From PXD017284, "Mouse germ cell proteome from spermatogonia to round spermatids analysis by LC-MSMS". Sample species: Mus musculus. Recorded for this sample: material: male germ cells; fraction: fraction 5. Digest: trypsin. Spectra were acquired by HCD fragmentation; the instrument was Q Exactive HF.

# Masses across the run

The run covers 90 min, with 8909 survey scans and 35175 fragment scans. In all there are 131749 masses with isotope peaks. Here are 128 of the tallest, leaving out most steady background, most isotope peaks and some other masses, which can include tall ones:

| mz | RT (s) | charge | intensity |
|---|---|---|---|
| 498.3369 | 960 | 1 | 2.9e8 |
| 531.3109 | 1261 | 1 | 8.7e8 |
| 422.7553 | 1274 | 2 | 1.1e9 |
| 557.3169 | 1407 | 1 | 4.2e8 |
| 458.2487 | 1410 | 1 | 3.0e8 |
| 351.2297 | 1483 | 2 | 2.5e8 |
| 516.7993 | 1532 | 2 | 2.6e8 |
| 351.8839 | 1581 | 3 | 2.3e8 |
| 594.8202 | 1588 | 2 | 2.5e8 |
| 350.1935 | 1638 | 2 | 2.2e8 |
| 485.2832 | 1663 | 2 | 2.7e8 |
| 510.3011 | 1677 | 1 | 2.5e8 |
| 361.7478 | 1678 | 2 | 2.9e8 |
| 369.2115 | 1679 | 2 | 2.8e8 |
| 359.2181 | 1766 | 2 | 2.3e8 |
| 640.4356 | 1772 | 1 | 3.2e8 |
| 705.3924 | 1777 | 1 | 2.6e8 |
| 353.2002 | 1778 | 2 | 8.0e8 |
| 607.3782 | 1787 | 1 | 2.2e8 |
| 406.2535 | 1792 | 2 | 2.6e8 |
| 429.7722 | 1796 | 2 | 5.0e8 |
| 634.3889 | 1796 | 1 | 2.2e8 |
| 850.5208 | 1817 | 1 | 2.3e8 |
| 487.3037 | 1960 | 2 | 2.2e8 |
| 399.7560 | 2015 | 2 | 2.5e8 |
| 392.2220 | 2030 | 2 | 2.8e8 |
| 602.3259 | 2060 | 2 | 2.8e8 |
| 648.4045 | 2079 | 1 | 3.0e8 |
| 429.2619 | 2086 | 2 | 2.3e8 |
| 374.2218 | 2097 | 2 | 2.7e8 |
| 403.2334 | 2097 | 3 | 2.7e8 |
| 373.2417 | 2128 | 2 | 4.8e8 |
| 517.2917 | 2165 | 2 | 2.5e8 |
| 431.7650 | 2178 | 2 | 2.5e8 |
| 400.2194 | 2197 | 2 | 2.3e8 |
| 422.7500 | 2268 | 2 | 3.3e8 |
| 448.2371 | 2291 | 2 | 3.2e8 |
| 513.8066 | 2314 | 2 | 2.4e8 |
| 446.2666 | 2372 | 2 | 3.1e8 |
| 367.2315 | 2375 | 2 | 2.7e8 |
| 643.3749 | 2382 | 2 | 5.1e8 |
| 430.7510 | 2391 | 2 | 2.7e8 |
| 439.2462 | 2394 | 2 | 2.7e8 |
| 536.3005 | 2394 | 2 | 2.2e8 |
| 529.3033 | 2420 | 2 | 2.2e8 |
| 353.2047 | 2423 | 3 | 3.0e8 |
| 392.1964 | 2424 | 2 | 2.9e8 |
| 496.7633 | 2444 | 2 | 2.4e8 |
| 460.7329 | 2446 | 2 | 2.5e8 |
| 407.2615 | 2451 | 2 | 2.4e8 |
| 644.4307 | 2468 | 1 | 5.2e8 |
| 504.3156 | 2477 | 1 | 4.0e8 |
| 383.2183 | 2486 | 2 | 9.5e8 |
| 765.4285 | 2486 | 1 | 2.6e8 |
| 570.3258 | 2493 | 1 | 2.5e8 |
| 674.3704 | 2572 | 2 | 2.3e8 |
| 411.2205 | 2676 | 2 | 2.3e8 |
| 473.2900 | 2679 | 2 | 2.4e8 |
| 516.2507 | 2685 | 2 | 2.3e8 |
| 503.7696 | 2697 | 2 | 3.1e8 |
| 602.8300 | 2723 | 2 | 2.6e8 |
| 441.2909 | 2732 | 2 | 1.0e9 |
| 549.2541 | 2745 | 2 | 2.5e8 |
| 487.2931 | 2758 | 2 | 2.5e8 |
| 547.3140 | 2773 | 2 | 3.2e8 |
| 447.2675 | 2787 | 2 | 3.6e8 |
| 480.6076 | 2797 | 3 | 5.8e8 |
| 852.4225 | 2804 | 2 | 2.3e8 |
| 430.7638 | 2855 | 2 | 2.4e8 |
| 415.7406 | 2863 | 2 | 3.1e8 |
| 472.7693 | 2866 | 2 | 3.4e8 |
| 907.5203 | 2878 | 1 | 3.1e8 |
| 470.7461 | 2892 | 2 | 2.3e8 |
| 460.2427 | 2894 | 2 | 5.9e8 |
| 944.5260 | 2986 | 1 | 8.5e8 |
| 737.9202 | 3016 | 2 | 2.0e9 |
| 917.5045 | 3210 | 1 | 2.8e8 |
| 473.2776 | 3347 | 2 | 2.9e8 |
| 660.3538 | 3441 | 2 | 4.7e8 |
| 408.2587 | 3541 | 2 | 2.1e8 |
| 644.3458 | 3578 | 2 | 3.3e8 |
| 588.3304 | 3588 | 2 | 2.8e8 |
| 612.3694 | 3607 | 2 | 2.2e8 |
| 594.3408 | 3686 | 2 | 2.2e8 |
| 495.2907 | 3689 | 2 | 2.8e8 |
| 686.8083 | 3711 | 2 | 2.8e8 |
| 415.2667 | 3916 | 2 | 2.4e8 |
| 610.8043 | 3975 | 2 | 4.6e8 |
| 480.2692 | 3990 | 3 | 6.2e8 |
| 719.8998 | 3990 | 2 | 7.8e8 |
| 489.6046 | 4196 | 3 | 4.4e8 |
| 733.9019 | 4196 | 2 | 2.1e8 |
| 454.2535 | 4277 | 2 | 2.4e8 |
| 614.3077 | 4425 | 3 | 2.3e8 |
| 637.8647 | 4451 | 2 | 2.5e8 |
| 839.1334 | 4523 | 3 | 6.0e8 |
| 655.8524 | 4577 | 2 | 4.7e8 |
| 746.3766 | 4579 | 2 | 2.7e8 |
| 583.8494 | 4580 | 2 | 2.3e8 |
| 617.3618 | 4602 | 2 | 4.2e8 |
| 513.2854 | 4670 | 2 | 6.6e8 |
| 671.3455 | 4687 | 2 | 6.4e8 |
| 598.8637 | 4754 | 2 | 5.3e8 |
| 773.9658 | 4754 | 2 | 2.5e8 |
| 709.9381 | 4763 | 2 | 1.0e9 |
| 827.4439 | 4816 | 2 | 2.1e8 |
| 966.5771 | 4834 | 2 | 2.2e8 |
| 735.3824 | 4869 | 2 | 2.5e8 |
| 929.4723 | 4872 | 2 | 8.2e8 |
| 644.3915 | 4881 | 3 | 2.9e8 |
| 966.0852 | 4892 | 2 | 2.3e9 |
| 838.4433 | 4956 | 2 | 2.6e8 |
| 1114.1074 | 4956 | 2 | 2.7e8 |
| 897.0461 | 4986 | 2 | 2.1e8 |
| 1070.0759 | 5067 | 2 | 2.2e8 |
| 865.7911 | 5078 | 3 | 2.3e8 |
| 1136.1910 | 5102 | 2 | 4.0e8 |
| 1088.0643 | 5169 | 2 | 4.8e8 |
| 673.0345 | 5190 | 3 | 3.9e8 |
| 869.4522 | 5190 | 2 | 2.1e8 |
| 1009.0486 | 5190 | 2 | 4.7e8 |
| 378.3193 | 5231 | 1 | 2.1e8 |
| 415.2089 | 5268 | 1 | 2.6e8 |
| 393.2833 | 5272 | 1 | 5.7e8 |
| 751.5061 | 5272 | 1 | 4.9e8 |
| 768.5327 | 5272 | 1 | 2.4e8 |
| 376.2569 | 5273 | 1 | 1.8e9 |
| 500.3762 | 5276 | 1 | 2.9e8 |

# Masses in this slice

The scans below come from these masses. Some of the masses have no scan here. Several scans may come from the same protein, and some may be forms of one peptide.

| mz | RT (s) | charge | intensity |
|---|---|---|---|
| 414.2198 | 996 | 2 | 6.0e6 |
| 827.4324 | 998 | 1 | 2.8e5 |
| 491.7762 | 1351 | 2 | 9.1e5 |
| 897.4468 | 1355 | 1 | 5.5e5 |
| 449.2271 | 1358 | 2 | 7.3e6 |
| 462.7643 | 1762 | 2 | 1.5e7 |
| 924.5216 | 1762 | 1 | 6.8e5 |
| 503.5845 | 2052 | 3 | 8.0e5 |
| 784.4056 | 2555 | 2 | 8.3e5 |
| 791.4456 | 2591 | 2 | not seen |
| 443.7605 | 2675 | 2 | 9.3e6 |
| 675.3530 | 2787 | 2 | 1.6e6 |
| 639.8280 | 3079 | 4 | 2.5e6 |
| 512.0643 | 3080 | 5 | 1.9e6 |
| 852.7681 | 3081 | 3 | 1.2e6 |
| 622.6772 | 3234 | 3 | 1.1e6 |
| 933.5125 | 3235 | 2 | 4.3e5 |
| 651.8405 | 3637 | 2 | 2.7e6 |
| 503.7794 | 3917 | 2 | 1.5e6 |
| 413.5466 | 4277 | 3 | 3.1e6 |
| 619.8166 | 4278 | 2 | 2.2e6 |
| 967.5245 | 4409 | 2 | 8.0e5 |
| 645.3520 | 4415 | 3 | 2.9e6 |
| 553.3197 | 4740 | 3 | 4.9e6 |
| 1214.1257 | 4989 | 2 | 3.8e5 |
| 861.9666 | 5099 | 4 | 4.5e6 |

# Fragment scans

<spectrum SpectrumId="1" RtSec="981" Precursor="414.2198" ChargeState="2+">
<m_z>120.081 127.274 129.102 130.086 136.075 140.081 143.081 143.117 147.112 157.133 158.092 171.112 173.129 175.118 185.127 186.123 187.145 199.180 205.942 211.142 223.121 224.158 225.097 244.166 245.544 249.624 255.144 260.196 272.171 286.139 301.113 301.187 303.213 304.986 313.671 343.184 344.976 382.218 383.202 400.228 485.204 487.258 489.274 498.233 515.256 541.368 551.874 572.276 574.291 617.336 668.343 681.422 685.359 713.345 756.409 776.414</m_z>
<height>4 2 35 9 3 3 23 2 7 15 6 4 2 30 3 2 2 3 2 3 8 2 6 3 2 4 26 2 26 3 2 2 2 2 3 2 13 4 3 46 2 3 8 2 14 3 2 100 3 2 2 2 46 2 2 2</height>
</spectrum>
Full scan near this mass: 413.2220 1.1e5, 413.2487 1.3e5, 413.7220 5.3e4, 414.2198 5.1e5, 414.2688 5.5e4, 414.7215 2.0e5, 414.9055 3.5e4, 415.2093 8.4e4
Rank 1: AALGDQPR - near certain
Protein: U5 small nuclear ribonucleoprotein 200 kDa helicase (Snrnp200, Q6P4T2)
Ions assigned: y5 = 572.276, y3 = 400.228, y6 = 685.359, y1 = 175.118, y2-NH3 = 255.144, y2 = 272.171, b2 = 143.081, internal AL-CO = 157.133, y4 = 515.256, y1-NH3 = 158.092, y3-H2O = 382.218, internal LG = 171.112, y3-NH3 = 383.202, internal AL = 185.127, internal LGD = 286.139, y6^2 = 343.184, internal LG-CO = 143.117, y4-NH3 = 498.233, internal GDQ = 301.113

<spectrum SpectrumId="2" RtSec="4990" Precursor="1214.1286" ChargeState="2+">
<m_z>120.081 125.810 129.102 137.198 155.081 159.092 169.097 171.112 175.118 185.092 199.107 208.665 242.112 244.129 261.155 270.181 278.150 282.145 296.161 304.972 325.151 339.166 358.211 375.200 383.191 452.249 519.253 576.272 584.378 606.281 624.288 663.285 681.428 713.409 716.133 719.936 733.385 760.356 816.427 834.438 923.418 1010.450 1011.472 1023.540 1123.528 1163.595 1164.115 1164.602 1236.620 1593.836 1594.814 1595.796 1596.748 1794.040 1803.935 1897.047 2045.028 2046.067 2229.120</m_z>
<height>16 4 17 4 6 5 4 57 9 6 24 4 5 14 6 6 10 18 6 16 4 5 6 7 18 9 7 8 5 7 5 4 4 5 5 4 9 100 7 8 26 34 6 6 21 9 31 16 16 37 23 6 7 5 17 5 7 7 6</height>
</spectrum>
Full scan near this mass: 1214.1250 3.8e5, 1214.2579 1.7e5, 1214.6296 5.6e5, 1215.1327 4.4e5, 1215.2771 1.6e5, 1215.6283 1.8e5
Rank 1: TPPSPGSPLPFLLLSYPSGGSGGGGK - near certain
Protein: Isoform 2 of Protein RUFY3 (Rufy3, Q9D394-2) (or a close relative)
Ions assigned: y10 = 760.356, a2 = 171.112, y17 = 1593.836, y12 = 1010.450, y11 = 923.418, b2 = 199.107, y13 = 1123.528, b4 = 383.191, internal PPS = 282.145, y19 = 1803.935, y1-H2O = 129.102, Imm-F = 120.081, y14 = 1236.620, y3-NH3 = 244.129, b3-H2O = 278.150, y25^2 = 1163.595, internal PGSPL = 452.249, y8 = 576.272, b9 = 834.438, y5 = 375.200, y7 = 519.253, b7-H2O = 606.281, b9-H2O = 816.427, internal LPF = 358.211, b3 = 296.161, y3 = 261.155, internal PS = 185.092, internal PG = 155.081, y24 = 2229.120, internal SPG = 242.112, internal PSPG = 339.166, b7 = 624.288, internal PFLLL = 584.378, internal PLPFLL = 681.428

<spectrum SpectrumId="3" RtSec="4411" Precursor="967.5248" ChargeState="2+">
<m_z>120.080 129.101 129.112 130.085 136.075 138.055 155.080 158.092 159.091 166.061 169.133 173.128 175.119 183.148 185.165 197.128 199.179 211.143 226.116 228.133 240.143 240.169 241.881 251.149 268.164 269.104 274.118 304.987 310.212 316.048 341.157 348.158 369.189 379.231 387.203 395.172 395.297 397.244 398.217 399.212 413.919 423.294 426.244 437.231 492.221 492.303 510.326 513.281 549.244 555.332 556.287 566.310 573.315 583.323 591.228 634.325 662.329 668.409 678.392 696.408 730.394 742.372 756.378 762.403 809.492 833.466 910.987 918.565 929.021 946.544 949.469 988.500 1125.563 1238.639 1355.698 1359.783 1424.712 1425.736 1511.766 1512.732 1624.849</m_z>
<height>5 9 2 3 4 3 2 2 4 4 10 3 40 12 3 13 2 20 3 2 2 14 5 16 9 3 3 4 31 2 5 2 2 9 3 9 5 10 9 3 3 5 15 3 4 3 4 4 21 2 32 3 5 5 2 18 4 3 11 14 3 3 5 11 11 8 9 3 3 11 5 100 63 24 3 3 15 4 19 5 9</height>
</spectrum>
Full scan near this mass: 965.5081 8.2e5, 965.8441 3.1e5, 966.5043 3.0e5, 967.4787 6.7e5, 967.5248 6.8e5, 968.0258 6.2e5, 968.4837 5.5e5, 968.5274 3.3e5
Rank 1: IPVLSWIHPESQATVTR - near certain
Protein: Phosphatidylinositol-3,5-bisphosphate 3-phosphatase MTMR2 (Mtmr2, Q9Z2D1)
Ions assigned: y9 = 988.500, y10 = 1125.563, y1 = 175.119, b3 = 310.212, y11 = 1238.639, b2 = 211.143, y13 = 1511.766, internal IH = 251.149, y12 = 1424.712, b6 = 696.408, internal PV = 197.128, a2 = 183.148, b7 = 809.492, b6-H2O = 678.392, y7 = 762.403, b8 = 946.544, internal PVLS = 397.244, internal PV-CO = 169.133, y14 = 1624.849, y16^2 = 910.987, y13^2 = 756.378, a4 = 395.297, b4 = 423.294, internal PVLSW = 583.323, Imm-W = 159.091, b5 = 510.326, y8-H2O^2 = 437.231, internal SW = 274.118, a6 = 668.409, internal LSW = 387.203, internal LSW-H2O = 369.189, Imm-R = 129.112, y1-NH3 = 158.092

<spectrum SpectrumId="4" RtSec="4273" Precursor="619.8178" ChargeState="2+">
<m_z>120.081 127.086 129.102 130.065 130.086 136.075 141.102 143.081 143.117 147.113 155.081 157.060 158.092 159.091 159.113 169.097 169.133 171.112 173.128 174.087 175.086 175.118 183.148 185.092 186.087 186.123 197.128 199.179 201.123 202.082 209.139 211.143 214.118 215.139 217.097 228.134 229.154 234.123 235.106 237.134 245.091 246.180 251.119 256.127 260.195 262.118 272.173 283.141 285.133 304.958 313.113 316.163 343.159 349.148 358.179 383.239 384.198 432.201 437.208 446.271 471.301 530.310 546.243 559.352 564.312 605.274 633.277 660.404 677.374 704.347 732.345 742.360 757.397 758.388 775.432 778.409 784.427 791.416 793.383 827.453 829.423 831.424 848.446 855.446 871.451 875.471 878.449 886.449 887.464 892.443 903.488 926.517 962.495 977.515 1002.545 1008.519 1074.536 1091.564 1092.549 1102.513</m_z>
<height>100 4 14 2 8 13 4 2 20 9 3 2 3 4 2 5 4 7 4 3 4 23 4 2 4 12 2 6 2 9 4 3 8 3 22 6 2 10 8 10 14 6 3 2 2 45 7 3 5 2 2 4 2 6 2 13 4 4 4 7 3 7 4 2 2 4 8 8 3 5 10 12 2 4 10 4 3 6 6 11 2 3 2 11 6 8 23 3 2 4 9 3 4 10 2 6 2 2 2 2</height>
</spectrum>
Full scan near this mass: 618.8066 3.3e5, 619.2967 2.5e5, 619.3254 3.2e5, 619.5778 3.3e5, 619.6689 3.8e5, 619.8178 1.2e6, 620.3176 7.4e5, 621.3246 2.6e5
Rank 1: FNVSNFFHVK - near certain
Protein: RING-type E3 ubiquitin-protein ligase PPIL2 (Ppil2, Q9D787)
Ions assigned: Imm-F = 120.081, b2 = 262.118, y7 = 878.449, y1-H2O = 129.102, b2-NH3 = 245.091, y3 = 383.239, y8 = 977.515, a2 = 234.123, y1 = 147.113, y1-NH3 = 130.086, y4 = 530.310, y2 = 246.180, y6 = 791.416, internal SNF = 349.148, internal FFH = 432.201, internal NFFH = 546.243, y5 = 677.374, y9 = 1091.564, y2-NH3 = 229.154

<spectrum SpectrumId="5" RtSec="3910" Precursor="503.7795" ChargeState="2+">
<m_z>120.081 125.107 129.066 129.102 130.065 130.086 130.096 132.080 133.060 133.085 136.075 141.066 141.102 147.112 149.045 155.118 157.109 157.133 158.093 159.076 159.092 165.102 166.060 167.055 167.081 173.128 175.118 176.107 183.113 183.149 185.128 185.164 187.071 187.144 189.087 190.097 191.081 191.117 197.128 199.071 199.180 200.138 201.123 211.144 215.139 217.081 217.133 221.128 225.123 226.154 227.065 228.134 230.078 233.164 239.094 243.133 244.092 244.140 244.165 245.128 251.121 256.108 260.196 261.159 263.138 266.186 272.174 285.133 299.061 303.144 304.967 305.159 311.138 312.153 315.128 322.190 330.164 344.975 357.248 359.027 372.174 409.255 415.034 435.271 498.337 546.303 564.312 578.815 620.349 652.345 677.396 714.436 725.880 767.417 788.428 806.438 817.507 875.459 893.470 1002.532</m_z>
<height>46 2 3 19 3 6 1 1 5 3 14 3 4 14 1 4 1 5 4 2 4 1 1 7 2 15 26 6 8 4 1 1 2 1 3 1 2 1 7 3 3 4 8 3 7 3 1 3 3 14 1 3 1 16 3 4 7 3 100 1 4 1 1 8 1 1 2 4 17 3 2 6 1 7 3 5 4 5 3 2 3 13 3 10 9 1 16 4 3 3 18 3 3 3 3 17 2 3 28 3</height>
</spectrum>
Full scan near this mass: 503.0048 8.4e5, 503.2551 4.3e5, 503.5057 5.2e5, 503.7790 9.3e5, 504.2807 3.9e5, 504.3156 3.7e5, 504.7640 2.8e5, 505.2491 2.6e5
Rank 1: LSEIELFR - near certain
Protein: U5 small nuclear ribonucleoprotein 200 kDa helicase (Snrnp200, Q6P4T2)
Ions assigned: Imm-F = 120.081, y7 = 893.470, y1 = 175.118, y5 = 677.396, y6 = 806.438, y4 = 564.312, a2 = 173.128, y3 = 435.271, b2 = 201.123, b2-H2O = 183.113, b3-H2O = 312.153, y2-NH3 = 305.159, y2 = 322.190, b3 = 330.164, y1-NH3 = 158.093, y6-H2O = 788.428, y7-H2O = 875.459, internal EIE = 372.174, y1-H2O = 157.109, y4-H2O = 546.303

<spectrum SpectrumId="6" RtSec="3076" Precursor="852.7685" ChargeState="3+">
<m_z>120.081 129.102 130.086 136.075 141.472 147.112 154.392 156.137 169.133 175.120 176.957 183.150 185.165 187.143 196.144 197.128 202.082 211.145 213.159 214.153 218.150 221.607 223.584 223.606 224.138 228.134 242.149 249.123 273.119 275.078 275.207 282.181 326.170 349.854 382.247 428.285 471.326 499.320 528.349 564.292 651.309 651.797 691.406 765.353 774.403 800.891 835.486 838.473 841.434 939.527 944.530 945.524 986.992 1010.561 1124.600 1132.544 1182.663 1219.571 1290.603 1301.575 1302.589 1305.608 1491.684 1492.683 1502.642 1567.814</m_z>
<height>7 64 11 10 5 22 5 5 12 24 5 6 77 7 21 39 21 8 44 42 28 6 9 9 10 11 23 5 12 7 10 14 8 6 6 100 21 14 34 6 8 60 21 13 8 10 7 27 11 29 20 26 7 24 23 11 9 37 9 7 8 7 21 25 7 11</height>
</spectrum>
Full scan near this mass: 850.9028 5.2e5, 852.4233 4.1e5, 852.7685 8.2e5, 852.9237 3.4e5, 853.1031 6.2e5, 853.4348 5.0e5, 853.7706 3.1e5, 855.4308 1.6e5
Rank 1: QLTLQHHMGSADLNATFYGPVKK - near certain
Protein: Cullin-3 (Cul3, Q9JLV5)
Ions assigned: y1-H2O = 129.102, b12-NH3^2 = 651.797, a2 = 214.153, y5 = 528.349, y8 = 939.527, y7 = 838.473, y9 = 1010.561, b2 = 242.149, y10 = 1124.600, y1 = 147.112, y4 = 471.326, y6 = 691.406, b14-NH3^2 = 765.353, b7-NH3 = 841.434, y15 = 1567.814, y1-NH3 = 130.086, b21-H2O^2 = 1132.544, y2 = 275.207, Imm-Y = 136.075, b2-H2O = 224.138, b12-NH3 = 1302.589, b3-NH3 = 326.170, b12-H2O^2 = 651.309, Imm-F = 120.081, y18^2 = 986.992

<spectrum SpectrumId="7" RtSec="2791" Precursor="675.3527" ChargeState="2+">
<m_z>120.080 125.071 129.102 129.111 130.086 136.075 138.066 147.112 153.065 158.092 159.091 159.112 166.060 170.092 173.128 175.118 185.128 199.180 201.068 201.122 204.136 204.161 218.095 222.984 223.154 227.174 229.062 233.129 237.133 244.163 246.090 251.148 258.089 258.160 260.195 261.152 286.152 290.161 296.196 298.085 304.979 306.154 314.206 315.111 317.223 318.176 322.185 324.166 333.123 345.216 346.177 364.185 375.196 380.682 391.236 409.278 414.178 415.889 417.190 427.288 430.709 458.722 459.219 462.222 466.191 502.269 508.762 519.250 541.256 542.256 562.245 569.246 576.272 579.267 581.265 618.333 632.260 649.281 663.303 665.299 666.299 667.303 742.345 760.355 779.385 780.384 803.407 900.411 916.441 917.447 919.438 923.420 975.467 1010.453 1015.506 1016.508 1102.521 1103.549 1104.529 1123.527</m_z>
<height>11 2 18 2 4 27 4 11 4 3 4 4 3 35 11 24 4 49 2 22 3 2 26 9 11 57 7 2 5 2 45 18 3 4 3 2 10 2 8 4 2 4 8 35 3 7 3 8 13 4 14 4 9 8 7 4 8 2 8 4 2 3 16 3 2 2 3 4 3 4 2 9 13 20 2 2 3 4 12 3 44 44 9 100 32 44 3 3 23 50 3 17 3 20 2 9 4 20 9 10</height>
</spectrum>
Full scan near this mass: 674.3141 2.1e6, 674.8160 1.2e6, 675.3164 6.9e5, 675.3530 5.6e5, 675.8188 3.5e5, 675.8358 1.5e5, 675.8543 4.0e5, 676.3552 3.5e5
Compared with scan 2, this peptide measures about 1077.55 Da lighter. The peaks in common include scan 2's y3, y5, y7, y8, y10, y11, y12 and y13.
Rank 1: LLLSYPSGGSGGGGK - near certain
Protein: Isoform 2 of Protein RUFY3 (Rufy3, Q9D394-2) (or a close relative)
Ions assigned: y10 = 760.355, b2 = 227.174, a2 = 199.180, Imm-Y = 136.075, y12 = 1010.453, y1-H2O = 129.102, y11 = 923.420, internal LSY-H2O = 346.177, y8 = 576.272, y9 = 663.303, y1 = 147.112, y13 = 1123.527, y10-H2O = 742.345, y5 = 375.196, internal LLS = 314.206, y10^2 = 380.682, internal LLS-H2O = 296.196, y4 = 318.176, internal LSY = 364.185, b4-H2O = 409.278, b4 = 427.288, y7 = 519.250, y1-NH3 = 130.086, y6 = 462.222, y2 = 204.136, y3 = 261.152

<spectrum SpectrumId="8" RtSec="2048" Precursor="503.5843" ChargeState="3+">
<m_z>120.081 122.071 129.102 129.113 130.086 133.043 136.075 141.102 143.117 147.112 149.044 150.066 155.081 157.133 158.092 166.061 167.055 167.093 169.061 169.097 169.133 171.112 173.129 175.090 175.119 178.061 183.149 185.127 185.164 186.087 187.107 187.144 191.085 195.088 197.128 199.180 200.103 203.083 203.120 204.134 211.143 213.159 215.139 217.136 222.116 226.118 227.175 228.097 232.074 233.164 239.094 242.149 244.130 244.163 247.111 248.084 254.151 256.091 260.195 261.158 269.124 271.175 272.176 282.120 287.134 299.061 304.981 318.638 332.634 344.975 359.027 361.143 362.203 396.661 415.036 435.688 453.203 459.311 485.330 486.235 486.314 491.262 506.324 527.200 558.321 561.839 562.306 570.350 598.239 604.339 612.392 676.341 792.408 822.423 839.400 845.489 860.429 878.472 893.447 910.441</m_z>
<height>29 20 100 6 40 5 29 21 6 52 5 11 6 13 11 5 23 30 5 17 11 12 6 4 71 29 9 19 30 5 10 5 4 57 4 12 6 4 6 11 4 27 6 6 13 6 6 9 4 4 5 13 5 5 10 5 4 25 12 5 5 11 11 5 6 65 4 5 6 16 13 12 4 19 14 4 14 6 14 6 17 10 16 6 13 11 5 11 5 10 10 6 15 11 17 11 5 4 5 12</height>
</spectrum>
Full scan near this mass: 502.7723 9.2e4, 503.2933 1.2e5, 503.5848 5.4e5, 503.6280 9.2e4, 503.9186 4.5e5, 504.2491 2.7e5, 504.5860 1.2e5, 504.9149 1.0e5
Rank 1: GHSMGGHGALIC(+57.02)ALK - near certain
Protein: S-formylglutathione hydrolase (Esd, Q9R0P3)
Ions assigned: y1-H2O = 129.102, b2 = 195.088, y1 = 147.112, y1-NH3 = 130.086, a2 = 167.093, b9^2 = 396.661, b10^2 = 453.203, internal GAL = 242.149, b8^2 = 361.143, y2 = 260.195, y8 = 845.489, y4 = 491.262, y5 = 604.339, b7^2 = 332.634, b6 = 527.200, Imm-C(cam) = 133.043, b3 = 282.120

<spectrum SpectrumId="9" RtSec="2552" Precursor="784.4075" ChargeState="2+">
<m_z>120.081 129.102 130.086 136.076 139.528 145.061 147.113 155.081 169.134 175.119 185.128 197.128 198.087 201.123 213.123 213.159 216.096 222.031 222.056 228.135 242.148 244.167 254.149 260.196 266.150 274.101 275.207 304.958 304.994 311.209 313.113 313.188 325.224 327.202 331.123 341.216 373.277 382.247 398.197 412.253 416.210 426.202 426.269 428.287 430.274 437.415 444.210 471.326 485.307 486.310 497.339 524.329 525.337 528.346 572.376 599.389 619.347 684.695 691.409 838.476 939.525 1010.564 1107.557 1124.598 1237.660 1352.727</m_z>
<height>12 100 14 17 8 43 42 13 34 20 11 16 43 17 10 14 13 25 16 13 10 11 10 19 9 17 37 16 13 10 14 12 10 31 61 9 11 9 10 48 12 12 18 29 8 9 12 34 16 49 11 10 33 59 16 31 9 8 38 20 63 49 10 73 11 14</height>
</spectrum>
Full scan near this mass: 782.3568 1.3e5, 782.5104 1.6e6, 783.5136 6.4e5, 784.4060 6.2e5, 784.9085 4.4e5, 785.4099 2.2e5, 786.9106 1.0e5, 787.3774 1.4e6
Compared with scan 6, the neutral mass is about 988.48 Da lighter. Recurring here: that scan's y2, y4, y5, y6, y7, y8, y9 and y10.
Rank 1: GSADLNATFYGPVKK - near certain
Protein: Cullin-3 (Cul3, Q9JLV5)
Ions assigned: y1-H2O = 129.102, y10 = 1124.598, y8 = 939.525, b4 = 331.123, y5 = 528.346, y9 = 1010.564, b2 = 145.061, b3-H2O = 198.087, y1 = 147.113, y6 = 691.409, y2 = 275.207, internal PV-CO = 169.134, y4 = 471.326, y7 = 838.476, internal SAD = 274.101, Imm-Y = 136.076, internal PV = 197.128, y1-NH3 = 130.086, y12 = 1352.727, b4-H2O = 313.113, b3 = 216.096, internal GP = 155.081, internal LN = 228.135, Imm-F = 120.081, b5-H2O = 426.202, b5 = 444.210, a5 = 416.210, internal PVK = 325.224, internal GPV = 254.149, y11^2 = 619.347

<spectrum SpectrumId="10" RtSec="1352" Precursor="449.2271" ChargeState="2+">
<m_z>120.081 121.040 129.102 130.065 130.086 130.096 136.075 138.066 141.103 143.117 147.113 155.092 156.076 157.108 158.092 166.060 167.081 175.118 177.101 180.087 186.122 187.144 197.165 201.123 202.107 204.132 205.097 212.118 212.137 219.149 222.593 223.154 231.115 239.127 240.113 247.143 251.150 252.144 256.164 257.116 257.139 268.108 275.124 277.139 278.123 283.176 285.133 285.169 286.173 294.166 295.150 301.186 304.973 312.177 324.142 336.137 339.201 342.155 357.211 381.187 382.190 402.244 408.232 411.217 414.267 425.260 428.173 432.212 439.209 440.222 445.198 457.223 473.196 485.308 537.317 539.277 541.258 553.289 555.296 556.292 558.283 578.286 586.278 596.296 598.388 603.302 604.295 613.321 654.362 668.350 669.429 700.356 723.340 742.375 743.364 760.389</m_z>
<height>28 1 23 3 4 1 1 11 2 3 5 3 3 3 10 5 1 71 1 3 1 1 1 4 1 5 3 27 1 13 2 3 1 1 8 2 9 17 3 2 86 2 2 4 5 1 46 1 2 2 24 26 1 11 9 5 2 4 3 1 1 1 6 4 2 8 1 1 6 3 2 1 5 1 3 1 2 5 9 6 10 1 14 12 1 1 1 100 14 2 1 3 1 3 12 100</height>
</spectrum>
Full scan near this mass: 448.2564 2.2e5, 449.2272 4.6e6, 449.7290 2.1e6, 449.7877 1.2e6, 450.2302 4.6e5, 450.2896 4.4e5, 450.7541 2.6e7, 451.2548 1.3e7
Rank 1: HFGMLHR - near certain
Protein: Hsp90 co-chaperone Cdc37 (Cdc37, Q61081)
Ions assigned: y6 = 760.389, y5 = 613.321, a2 = 257.139, y1 = 175.118, b2 = 285.133, Imm-F = 120.081, y2-NH3 = 295.150, b5 = 586.278, y6-NH3 = 743.364, y5-NH3 = 596.296, y2 = 312.177, y1-NH3 = 158.092, a5 = 558.283, b3-H2O = 324.142, internal LH = 251.150, y3 = 425.260, internal GMLH = 439.209, y3-NH3 = 408.232, internal FGM = 336.137, b4 = 473.196, b3 = 342.155, internal LH-CO = 223.154, y1-H2O = 157.108, precursor-H2O^2 = 440.222, internal FG = 205.097, a4 = 445.198, y2-H2O = 294.166, internal MLH = 382.190, y4-NH3 = 539.277, internal FG-CO = 177.101, b6 = 723.340
Further peaks fit a co-eluting peptide: KTIAALPGK (2+), giving y1 = 147.113, y2 = 204.132, y3 = 301.186, b4 = 414.267, b5 = 485.308, b6 = 598.388, y7 = 669.429

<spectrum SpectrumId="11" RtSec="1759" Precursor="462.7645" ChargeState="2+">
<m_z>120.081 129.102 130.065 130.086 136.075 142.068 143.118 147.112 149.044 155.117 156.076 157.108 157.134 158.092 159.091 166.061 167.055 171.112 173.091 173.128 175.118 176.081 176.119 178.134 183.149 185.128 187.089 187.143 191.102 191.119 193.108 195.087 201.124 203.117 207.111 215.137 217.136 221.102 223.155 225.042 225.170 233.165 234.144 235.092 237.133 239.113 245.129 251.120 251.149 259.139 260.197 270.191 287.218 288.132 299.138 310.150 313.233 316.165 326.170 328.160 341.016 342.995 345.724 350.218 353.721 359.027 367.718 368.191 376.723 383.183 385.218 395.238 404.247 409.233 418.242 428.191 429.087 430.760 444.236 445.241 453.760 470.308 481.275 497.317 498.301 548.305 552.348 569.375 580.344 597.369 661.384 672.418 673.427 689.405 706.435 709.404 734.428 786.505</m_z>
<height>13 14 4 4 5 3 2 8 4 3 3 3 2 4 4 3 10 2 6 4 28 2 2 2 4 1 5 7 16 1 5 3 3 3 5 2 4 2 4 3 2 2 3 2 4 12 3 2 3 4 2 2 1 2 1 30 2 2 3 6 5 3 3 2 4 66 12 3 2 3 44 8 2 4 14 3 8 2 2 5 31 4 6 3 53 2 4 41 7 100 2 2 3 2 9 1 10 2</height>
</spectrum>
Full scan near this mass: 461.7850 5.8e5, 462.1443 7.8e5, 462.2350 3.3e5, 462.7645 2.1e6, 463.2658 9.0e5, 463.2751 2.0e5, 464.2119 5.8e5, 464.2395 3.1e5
Rank 1: RLDLVHTA - near certain
Protein: U5 small nuclear ribonucleoprotein 200 kDa helicase (Snrnp200, Q6P4T2)
Ions assigned: b5 = 597.369, b4 = 498.301, b3 = 385.218, a5 = 569.375, precursor-H2O^2 = 453.760, y3-H2O = 310.150, y2 = 191.102, b7^2 = 418.242, b6^2 = 367.718, internal HT = 239.113, b6 = 734.428, a6 = 706.435, b5-NH3 = 580.344, y3 = 328.160, b4-NH3 = 481.275, y2-H2O = 173.091, b7-H2O^2 = 409.233, internal VH = 237.133, a4 = 470.308, b3-NH3 = 368.191, internal HT-H2O = 221.102, b2 = 270.191, internal LVH = 350.218

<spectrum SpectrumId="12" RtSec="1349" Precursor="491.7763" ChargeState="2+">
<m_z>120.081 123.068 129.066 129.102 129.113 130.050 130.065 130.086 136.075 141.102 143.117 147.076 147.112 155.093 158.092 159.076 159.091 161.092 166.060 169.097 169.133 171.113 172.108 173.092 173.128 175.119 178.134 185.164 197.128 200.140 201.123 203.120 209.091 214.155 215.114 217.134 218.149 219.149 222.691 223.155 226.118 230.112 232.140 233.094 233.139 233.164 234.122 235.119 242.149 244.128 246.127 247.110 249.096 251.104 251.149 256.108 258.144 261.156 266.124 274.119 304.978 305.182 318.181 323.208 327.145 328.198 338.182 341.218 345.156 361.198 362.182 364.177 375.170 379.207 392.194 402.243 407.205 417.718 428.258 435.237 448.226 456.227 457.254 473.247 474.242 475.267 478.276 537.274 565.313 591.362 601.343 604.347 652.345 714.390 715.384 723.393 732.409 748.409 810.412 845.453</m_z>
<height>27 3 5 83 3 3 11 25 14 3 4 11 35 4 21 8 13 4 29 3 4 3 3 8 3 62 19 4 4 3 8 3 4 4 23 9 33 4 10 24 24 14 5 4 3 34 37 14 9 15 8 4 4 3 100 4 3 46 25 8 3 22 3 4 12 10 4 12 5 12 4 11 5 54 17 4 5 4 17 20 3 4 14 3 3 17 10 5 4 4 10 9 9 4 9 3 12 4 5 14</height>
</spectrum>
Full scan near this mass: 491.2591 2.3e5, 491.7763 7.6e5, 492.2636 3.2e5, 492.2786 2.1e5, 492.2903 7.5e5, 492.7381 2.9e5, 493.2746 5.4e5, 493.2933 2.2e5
Rank 1: LHQLVMNK - near certain
Protein: Afadin- and alpha-actinin-binding protein (Ssx2ip, Q8VC66)
Ions assigned: b2 = 251.149, y1-H2O = 129.102, b3 = 379.207, y2 = 261.156, y1 = 147.112, y1-NH3 = 130.086, a2 = 223.155, y7^2 = 435.237, b4-NH3 = 475.267, y3 = 392.194, y2-NH3 = 244.128, y6 = 732.409, internal QLV = 341.218, b3-H2O = 361.198, internal HQLV = 478.276, y5 = 604.347, y6-NH3 = 715.384, y3-NH3 = 375.170, internal VMN = 345.156, b3-NH3 = 362.182, b5 = 591.362, y4-NH3 = 474.242, b2-H2O = 233.139

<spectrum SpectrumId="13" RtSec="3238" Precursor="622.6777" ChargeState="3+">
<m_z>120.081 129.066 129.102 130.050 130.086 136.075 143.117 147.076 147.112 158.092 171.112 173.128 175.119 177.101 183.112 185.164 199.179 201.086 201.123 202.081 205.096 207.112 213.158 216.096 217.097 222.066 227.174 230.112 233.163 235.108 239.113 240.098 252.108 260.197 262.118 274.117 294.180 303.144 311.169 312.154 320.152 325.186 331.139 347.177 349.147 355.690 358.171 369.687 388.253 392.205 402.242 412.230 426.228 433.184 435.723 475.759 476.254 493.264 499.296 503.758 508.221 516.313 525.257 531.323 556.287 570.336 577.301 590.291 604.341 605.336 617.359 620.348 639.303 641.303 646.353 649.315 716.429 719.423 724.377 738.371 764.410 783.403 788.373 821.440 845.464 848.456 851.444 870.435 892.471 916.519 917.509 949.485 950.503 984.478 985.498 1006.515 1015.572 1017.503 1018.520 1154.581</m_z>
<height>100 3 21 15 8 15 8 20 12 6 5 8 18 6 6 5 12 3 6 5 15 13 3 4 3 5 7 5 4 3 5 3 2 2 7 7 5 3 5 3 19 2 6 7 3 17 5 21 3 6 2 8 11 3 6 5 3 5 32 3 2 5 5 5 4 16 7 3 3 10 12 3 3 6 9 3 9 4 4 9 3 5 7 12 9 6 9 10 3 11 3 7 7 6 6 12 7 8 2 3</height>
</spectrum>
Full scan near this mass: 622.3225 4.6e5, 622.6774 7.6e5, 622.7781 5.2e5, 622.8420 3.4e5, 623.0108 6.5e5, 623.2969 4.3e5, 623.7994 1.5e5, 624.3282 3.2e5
Rank 1: KMQHNVLVAEVTQQLK - near certain
Protein: Cullin-3 (Cul3, Q9JLV5)
Ions assigned: y4-NH3 = 499.296, y1-H2O = 129.102, b6^2 = 369.687, b5^2 = 320.152, y5 = 617.359, y1 = 147.112, b7^2 = 426.228, y8 = 916.519, b6 = 738.371, y6 = 716.429, b7 = 851.444, y7 = 845.464, y1-NH3 = 130.086, b8 = 950.503, y9 = 1015.572, b8^2 = 475.759, b4 = 525.257, y4 = 516.313, internal TQQ = 358.171, y3 = 388.253, b5 = 639.303, y2 = 260.197, b4-NH3 = 508.221

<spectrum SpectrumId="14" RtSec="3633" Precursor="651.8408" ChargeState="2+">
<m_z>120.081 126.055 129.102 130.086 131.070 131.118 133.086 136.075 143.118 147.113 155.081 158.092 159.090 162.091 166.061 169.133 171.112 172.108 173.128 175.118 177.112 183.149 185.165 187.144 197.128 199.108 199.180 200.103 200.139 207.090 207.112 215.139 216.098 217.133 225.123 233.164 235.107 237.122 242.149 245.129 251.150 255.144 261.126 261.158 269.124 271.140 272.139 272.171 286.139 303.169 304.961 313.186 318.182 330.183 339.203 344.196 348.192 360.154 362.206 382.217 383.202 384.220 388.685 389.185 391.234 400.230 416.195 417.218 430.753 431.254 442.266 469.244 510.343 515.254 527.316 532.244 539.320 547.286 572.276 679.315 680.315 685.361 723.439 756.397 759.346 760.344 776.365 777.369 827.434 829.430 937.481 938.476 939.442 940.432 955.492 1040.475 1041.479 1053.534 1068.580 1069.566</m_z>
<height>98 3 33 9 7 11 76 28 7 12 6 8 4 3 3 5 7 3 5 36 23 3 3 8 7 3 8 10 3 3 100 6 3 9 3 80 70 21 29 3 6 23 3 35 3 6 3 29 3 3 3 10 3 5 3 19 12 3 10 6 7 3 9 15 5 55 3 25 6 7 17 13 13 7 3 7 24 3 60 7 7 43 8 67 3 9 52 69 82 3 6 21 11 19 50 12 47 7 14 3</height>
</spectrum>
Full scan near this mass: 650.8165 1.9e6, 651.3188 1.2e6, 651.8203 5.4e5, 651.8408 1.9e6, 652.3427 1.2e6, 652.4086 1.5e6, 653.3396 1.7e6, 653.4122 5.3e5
Against scan 1, this peptide measures about 475.24 Da heavier. Shared peaks include that scan's y1, y2, y3, y4, y5 and y6.
Rank 1: SFIQAALGDQPR - near certain
Protein: U5 small nuclear ribonucleoprotein 200 kDa helicase (Snrnp200, Q6P4T2)
Ions assigned: a2 = 207.112, Imm-F = 120.081, y8 = 827.434, internal FI-CO = 233.164, b2 = 235.107, y7 = 756.397, y5 = 572.276, y3 = 400.230, y9 = 955.492, y6 = 685.361, y1 = 175.118, internal FI = 261.158, y2 = 272.171, internal IQ = 242.149, y2-NH3 = 255.144, y10 = 1068.580, y9-H2O^2 = 469.244, b3 = 348.192, internal QA = 200.103, internal IQA = 313.186, y1-NH3 = 158.092, y4 = 515.254, internal LG = 171.112, y3-NH3 = 383.202, internal LG-CO = 143.118, y9-H2O = 937.481, y3-H2O = 382.217, internal QAA = 271.140, b3-H2O = 330.183, internal LGD = 286.139, b5 = 547.286, internal QA-CO = 172.108, internal IQAA = 384.220

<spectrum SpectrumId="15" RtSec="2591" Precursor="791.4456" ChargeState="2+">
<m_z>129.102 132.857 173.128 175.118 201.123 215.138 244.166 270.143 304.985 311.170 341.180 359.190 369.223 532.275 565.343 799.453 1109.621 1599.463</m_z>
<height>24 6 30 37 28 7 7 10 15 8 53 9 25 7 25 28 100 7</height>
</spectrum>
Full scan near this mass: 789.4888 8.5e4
Rank 1: SISALPVNPHPVPPR via the M+1 peak - near certain
Protein: Roquin-1 (Rc3h1, Q4VGL6)
Ions assigned: y10 = 1109.621, b4-H2O = 341.180, y1 = 175.118, a2 = 173.128, y7 = 799.453, b2 = 201.123, y3 = 369.223, y5 = 565.343, b3-H2O = 270.143, b4 = 359.190, internal PVN = 311.170

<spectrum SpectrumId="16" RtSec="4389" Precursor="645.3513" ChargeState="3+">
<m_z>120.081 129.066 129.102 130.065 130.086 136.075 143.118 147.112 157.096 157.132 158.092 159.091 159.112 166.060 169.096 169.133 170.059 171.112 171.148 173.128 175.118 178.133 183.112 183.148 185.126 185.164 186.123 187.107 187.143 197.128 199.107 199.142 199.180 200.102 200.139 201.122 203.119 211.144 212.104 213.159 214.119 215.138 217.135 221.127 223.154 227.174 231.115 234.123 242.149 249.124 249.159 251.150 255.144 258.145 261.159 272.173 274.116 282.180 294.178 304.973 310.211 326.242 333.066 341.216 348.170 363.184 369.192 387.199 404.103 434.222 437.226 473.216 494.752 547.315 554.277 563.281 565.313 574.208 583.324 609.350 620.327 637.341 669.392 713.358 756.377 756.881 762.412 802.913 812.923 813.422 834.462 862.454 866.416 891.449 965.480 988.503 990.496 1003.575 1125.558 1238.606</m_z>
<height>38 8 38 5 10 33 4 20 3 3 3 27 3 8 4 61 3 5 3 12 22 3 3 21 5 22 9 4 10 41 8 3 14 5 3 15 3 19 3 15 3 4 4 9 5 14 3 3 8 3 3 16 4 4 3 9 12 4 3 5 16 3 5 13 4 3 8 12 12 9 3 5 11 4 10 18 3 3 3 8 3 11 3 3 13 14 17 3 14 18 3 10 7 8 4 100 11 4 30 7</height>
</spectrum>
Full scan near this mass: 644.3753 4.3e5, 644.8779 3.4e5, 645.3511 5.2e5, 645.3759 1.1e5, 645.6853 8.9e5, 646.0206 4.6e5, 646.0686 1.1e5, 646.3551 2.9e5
Same neutral mass as scan 3, in a different charge state and at about the same time. Shared peaks include that scan's b2, b3, y1, y7, y9, y10 and y13^2.
Rank 1: IPVLSWIHPESQATVTR - near certain
Protein: Phosphatidylinositol-3,5-bisphosphate 3-phosphatase MTMR2 (Mtmr2, Q9Z2D1)
Ions assigned: y9 = 988.503, y10 = 1125.558, Imm-W = 159.091, y1 = 175.118, a2 = 183.148, b2 = 211.144, y10^2 = 563.281, y14^2 isotope = 813.422, y7 = 762.412, b3 = 310.211, y14^2 = 812.923, y13^2 isotope = 756.881, y13^2 = 756.377, internal LSW = 387.199, y9^2 = 494.752, y15^2 = 862.454, y10-H2O^2 = 554.277, y8 = 891.449, internal LSW-H2O = 369.192, y5 = 547.315, internal PVLSW = 583.324, y1-NH3 = 158.092, y8-H2O^2 = 437.226

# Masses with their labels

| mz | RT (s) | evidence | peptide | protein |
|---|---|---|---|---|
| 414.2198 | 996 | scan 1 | AALGDQPR | Snrnp200 |
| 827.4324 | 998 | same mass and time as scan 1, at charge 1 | AALGDQPR | Snrnp200 |
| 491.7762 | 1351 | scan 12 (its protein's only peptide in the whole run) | LHQLVMNK | Ssx2ip (rests on one peptide) |
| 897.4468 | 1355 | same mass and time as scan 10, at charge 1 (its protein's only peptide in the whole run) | HFGMLHR | Cdc37 (rests on one peptide) |
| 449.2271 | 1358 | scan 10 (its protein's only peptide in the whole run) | HFGMLHR | Cdc37 (rests on one peptide) |
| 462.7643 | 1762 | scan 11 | RLDLVHTA | Snrnp200 |
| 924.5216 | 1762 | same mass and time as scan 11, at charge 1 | RLDLVHTA | Snrnp200 |
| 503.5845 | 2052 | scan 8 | GHSMGGHGALIC(+57.02)ALK | Esd |
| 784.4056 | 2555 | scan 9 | GSADLNATFYGPVKK | Cul3 |
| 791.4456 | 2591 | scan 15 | SISALPVNPHPVPPR via the M+1 peak | Rc3h1 |
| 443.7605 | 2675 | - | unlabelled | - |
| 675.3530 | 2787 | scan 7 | LLLSYPSGGSGGGGK | Rufy3 (or a close relative) |
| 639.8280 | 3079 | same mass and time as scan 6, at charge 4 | QLTLQHHMGSADLNATFYGPVKK | Cul3 |
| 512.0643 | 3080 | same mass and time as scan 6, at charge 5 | QLTLQHHMGSADLNATFYGPVKK | Cul3 |
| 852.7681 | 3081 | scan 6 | QLTLQHHMGSADLNATFYGPVKK | Cul3 |
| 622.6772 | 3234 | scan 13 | KMQHNVLVAEVTQQLK | Cul3 |
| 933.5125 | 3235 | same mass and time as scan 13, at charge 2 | KMQHNVLVAEVTQQLK | Cul3 |
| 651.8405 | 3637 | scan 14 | SFIQAALGDQPR | Snrnp200 |
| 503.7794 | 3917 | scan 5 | LSEIELFR | Snrnp200 |
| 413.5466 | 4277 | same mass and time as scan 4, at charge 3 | FNVSNFFHVK | Ppil2 |
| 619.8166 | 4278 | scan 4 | FNVSNFFHVK | Ppil2 |
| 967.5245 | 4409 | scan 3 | IPVLSWIHPESQATVTR | Mtmr2 |
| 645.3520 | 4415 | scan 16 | IPVLSWIHPESQATVTR | Mtmr2 |
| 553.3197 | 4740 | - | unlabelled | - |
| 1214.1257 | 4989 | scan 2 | TPPSPGSPLPFLLLSYPSGGSGGGGK | Rufy3 (or a close relative) |
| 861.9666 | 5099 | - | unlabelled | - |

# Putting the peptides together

- Scans 1, 5, 11 and 14: 4 peptides of U5 small nuclear ribonucleoprotein 200 kDa helicase (Snrnp200, Q6P4T2). These scans cover residues 118-129, 953-960 and 1009-1016 of its 2136 residues.
- Scans 2 and 7: 2 peptides of Isoform 2 of Protein RUFY3 (Rufy3, Q9D394-2). These scans cover residues 83-108 of its 665 residues. Each could also come from a close relative.
- Scans 6, 9 and 13: 3 peptides of Cullin-3 (Cul3, Q9JLV5). These scans cover residues 547-569 and 716-731 of its 768 residues.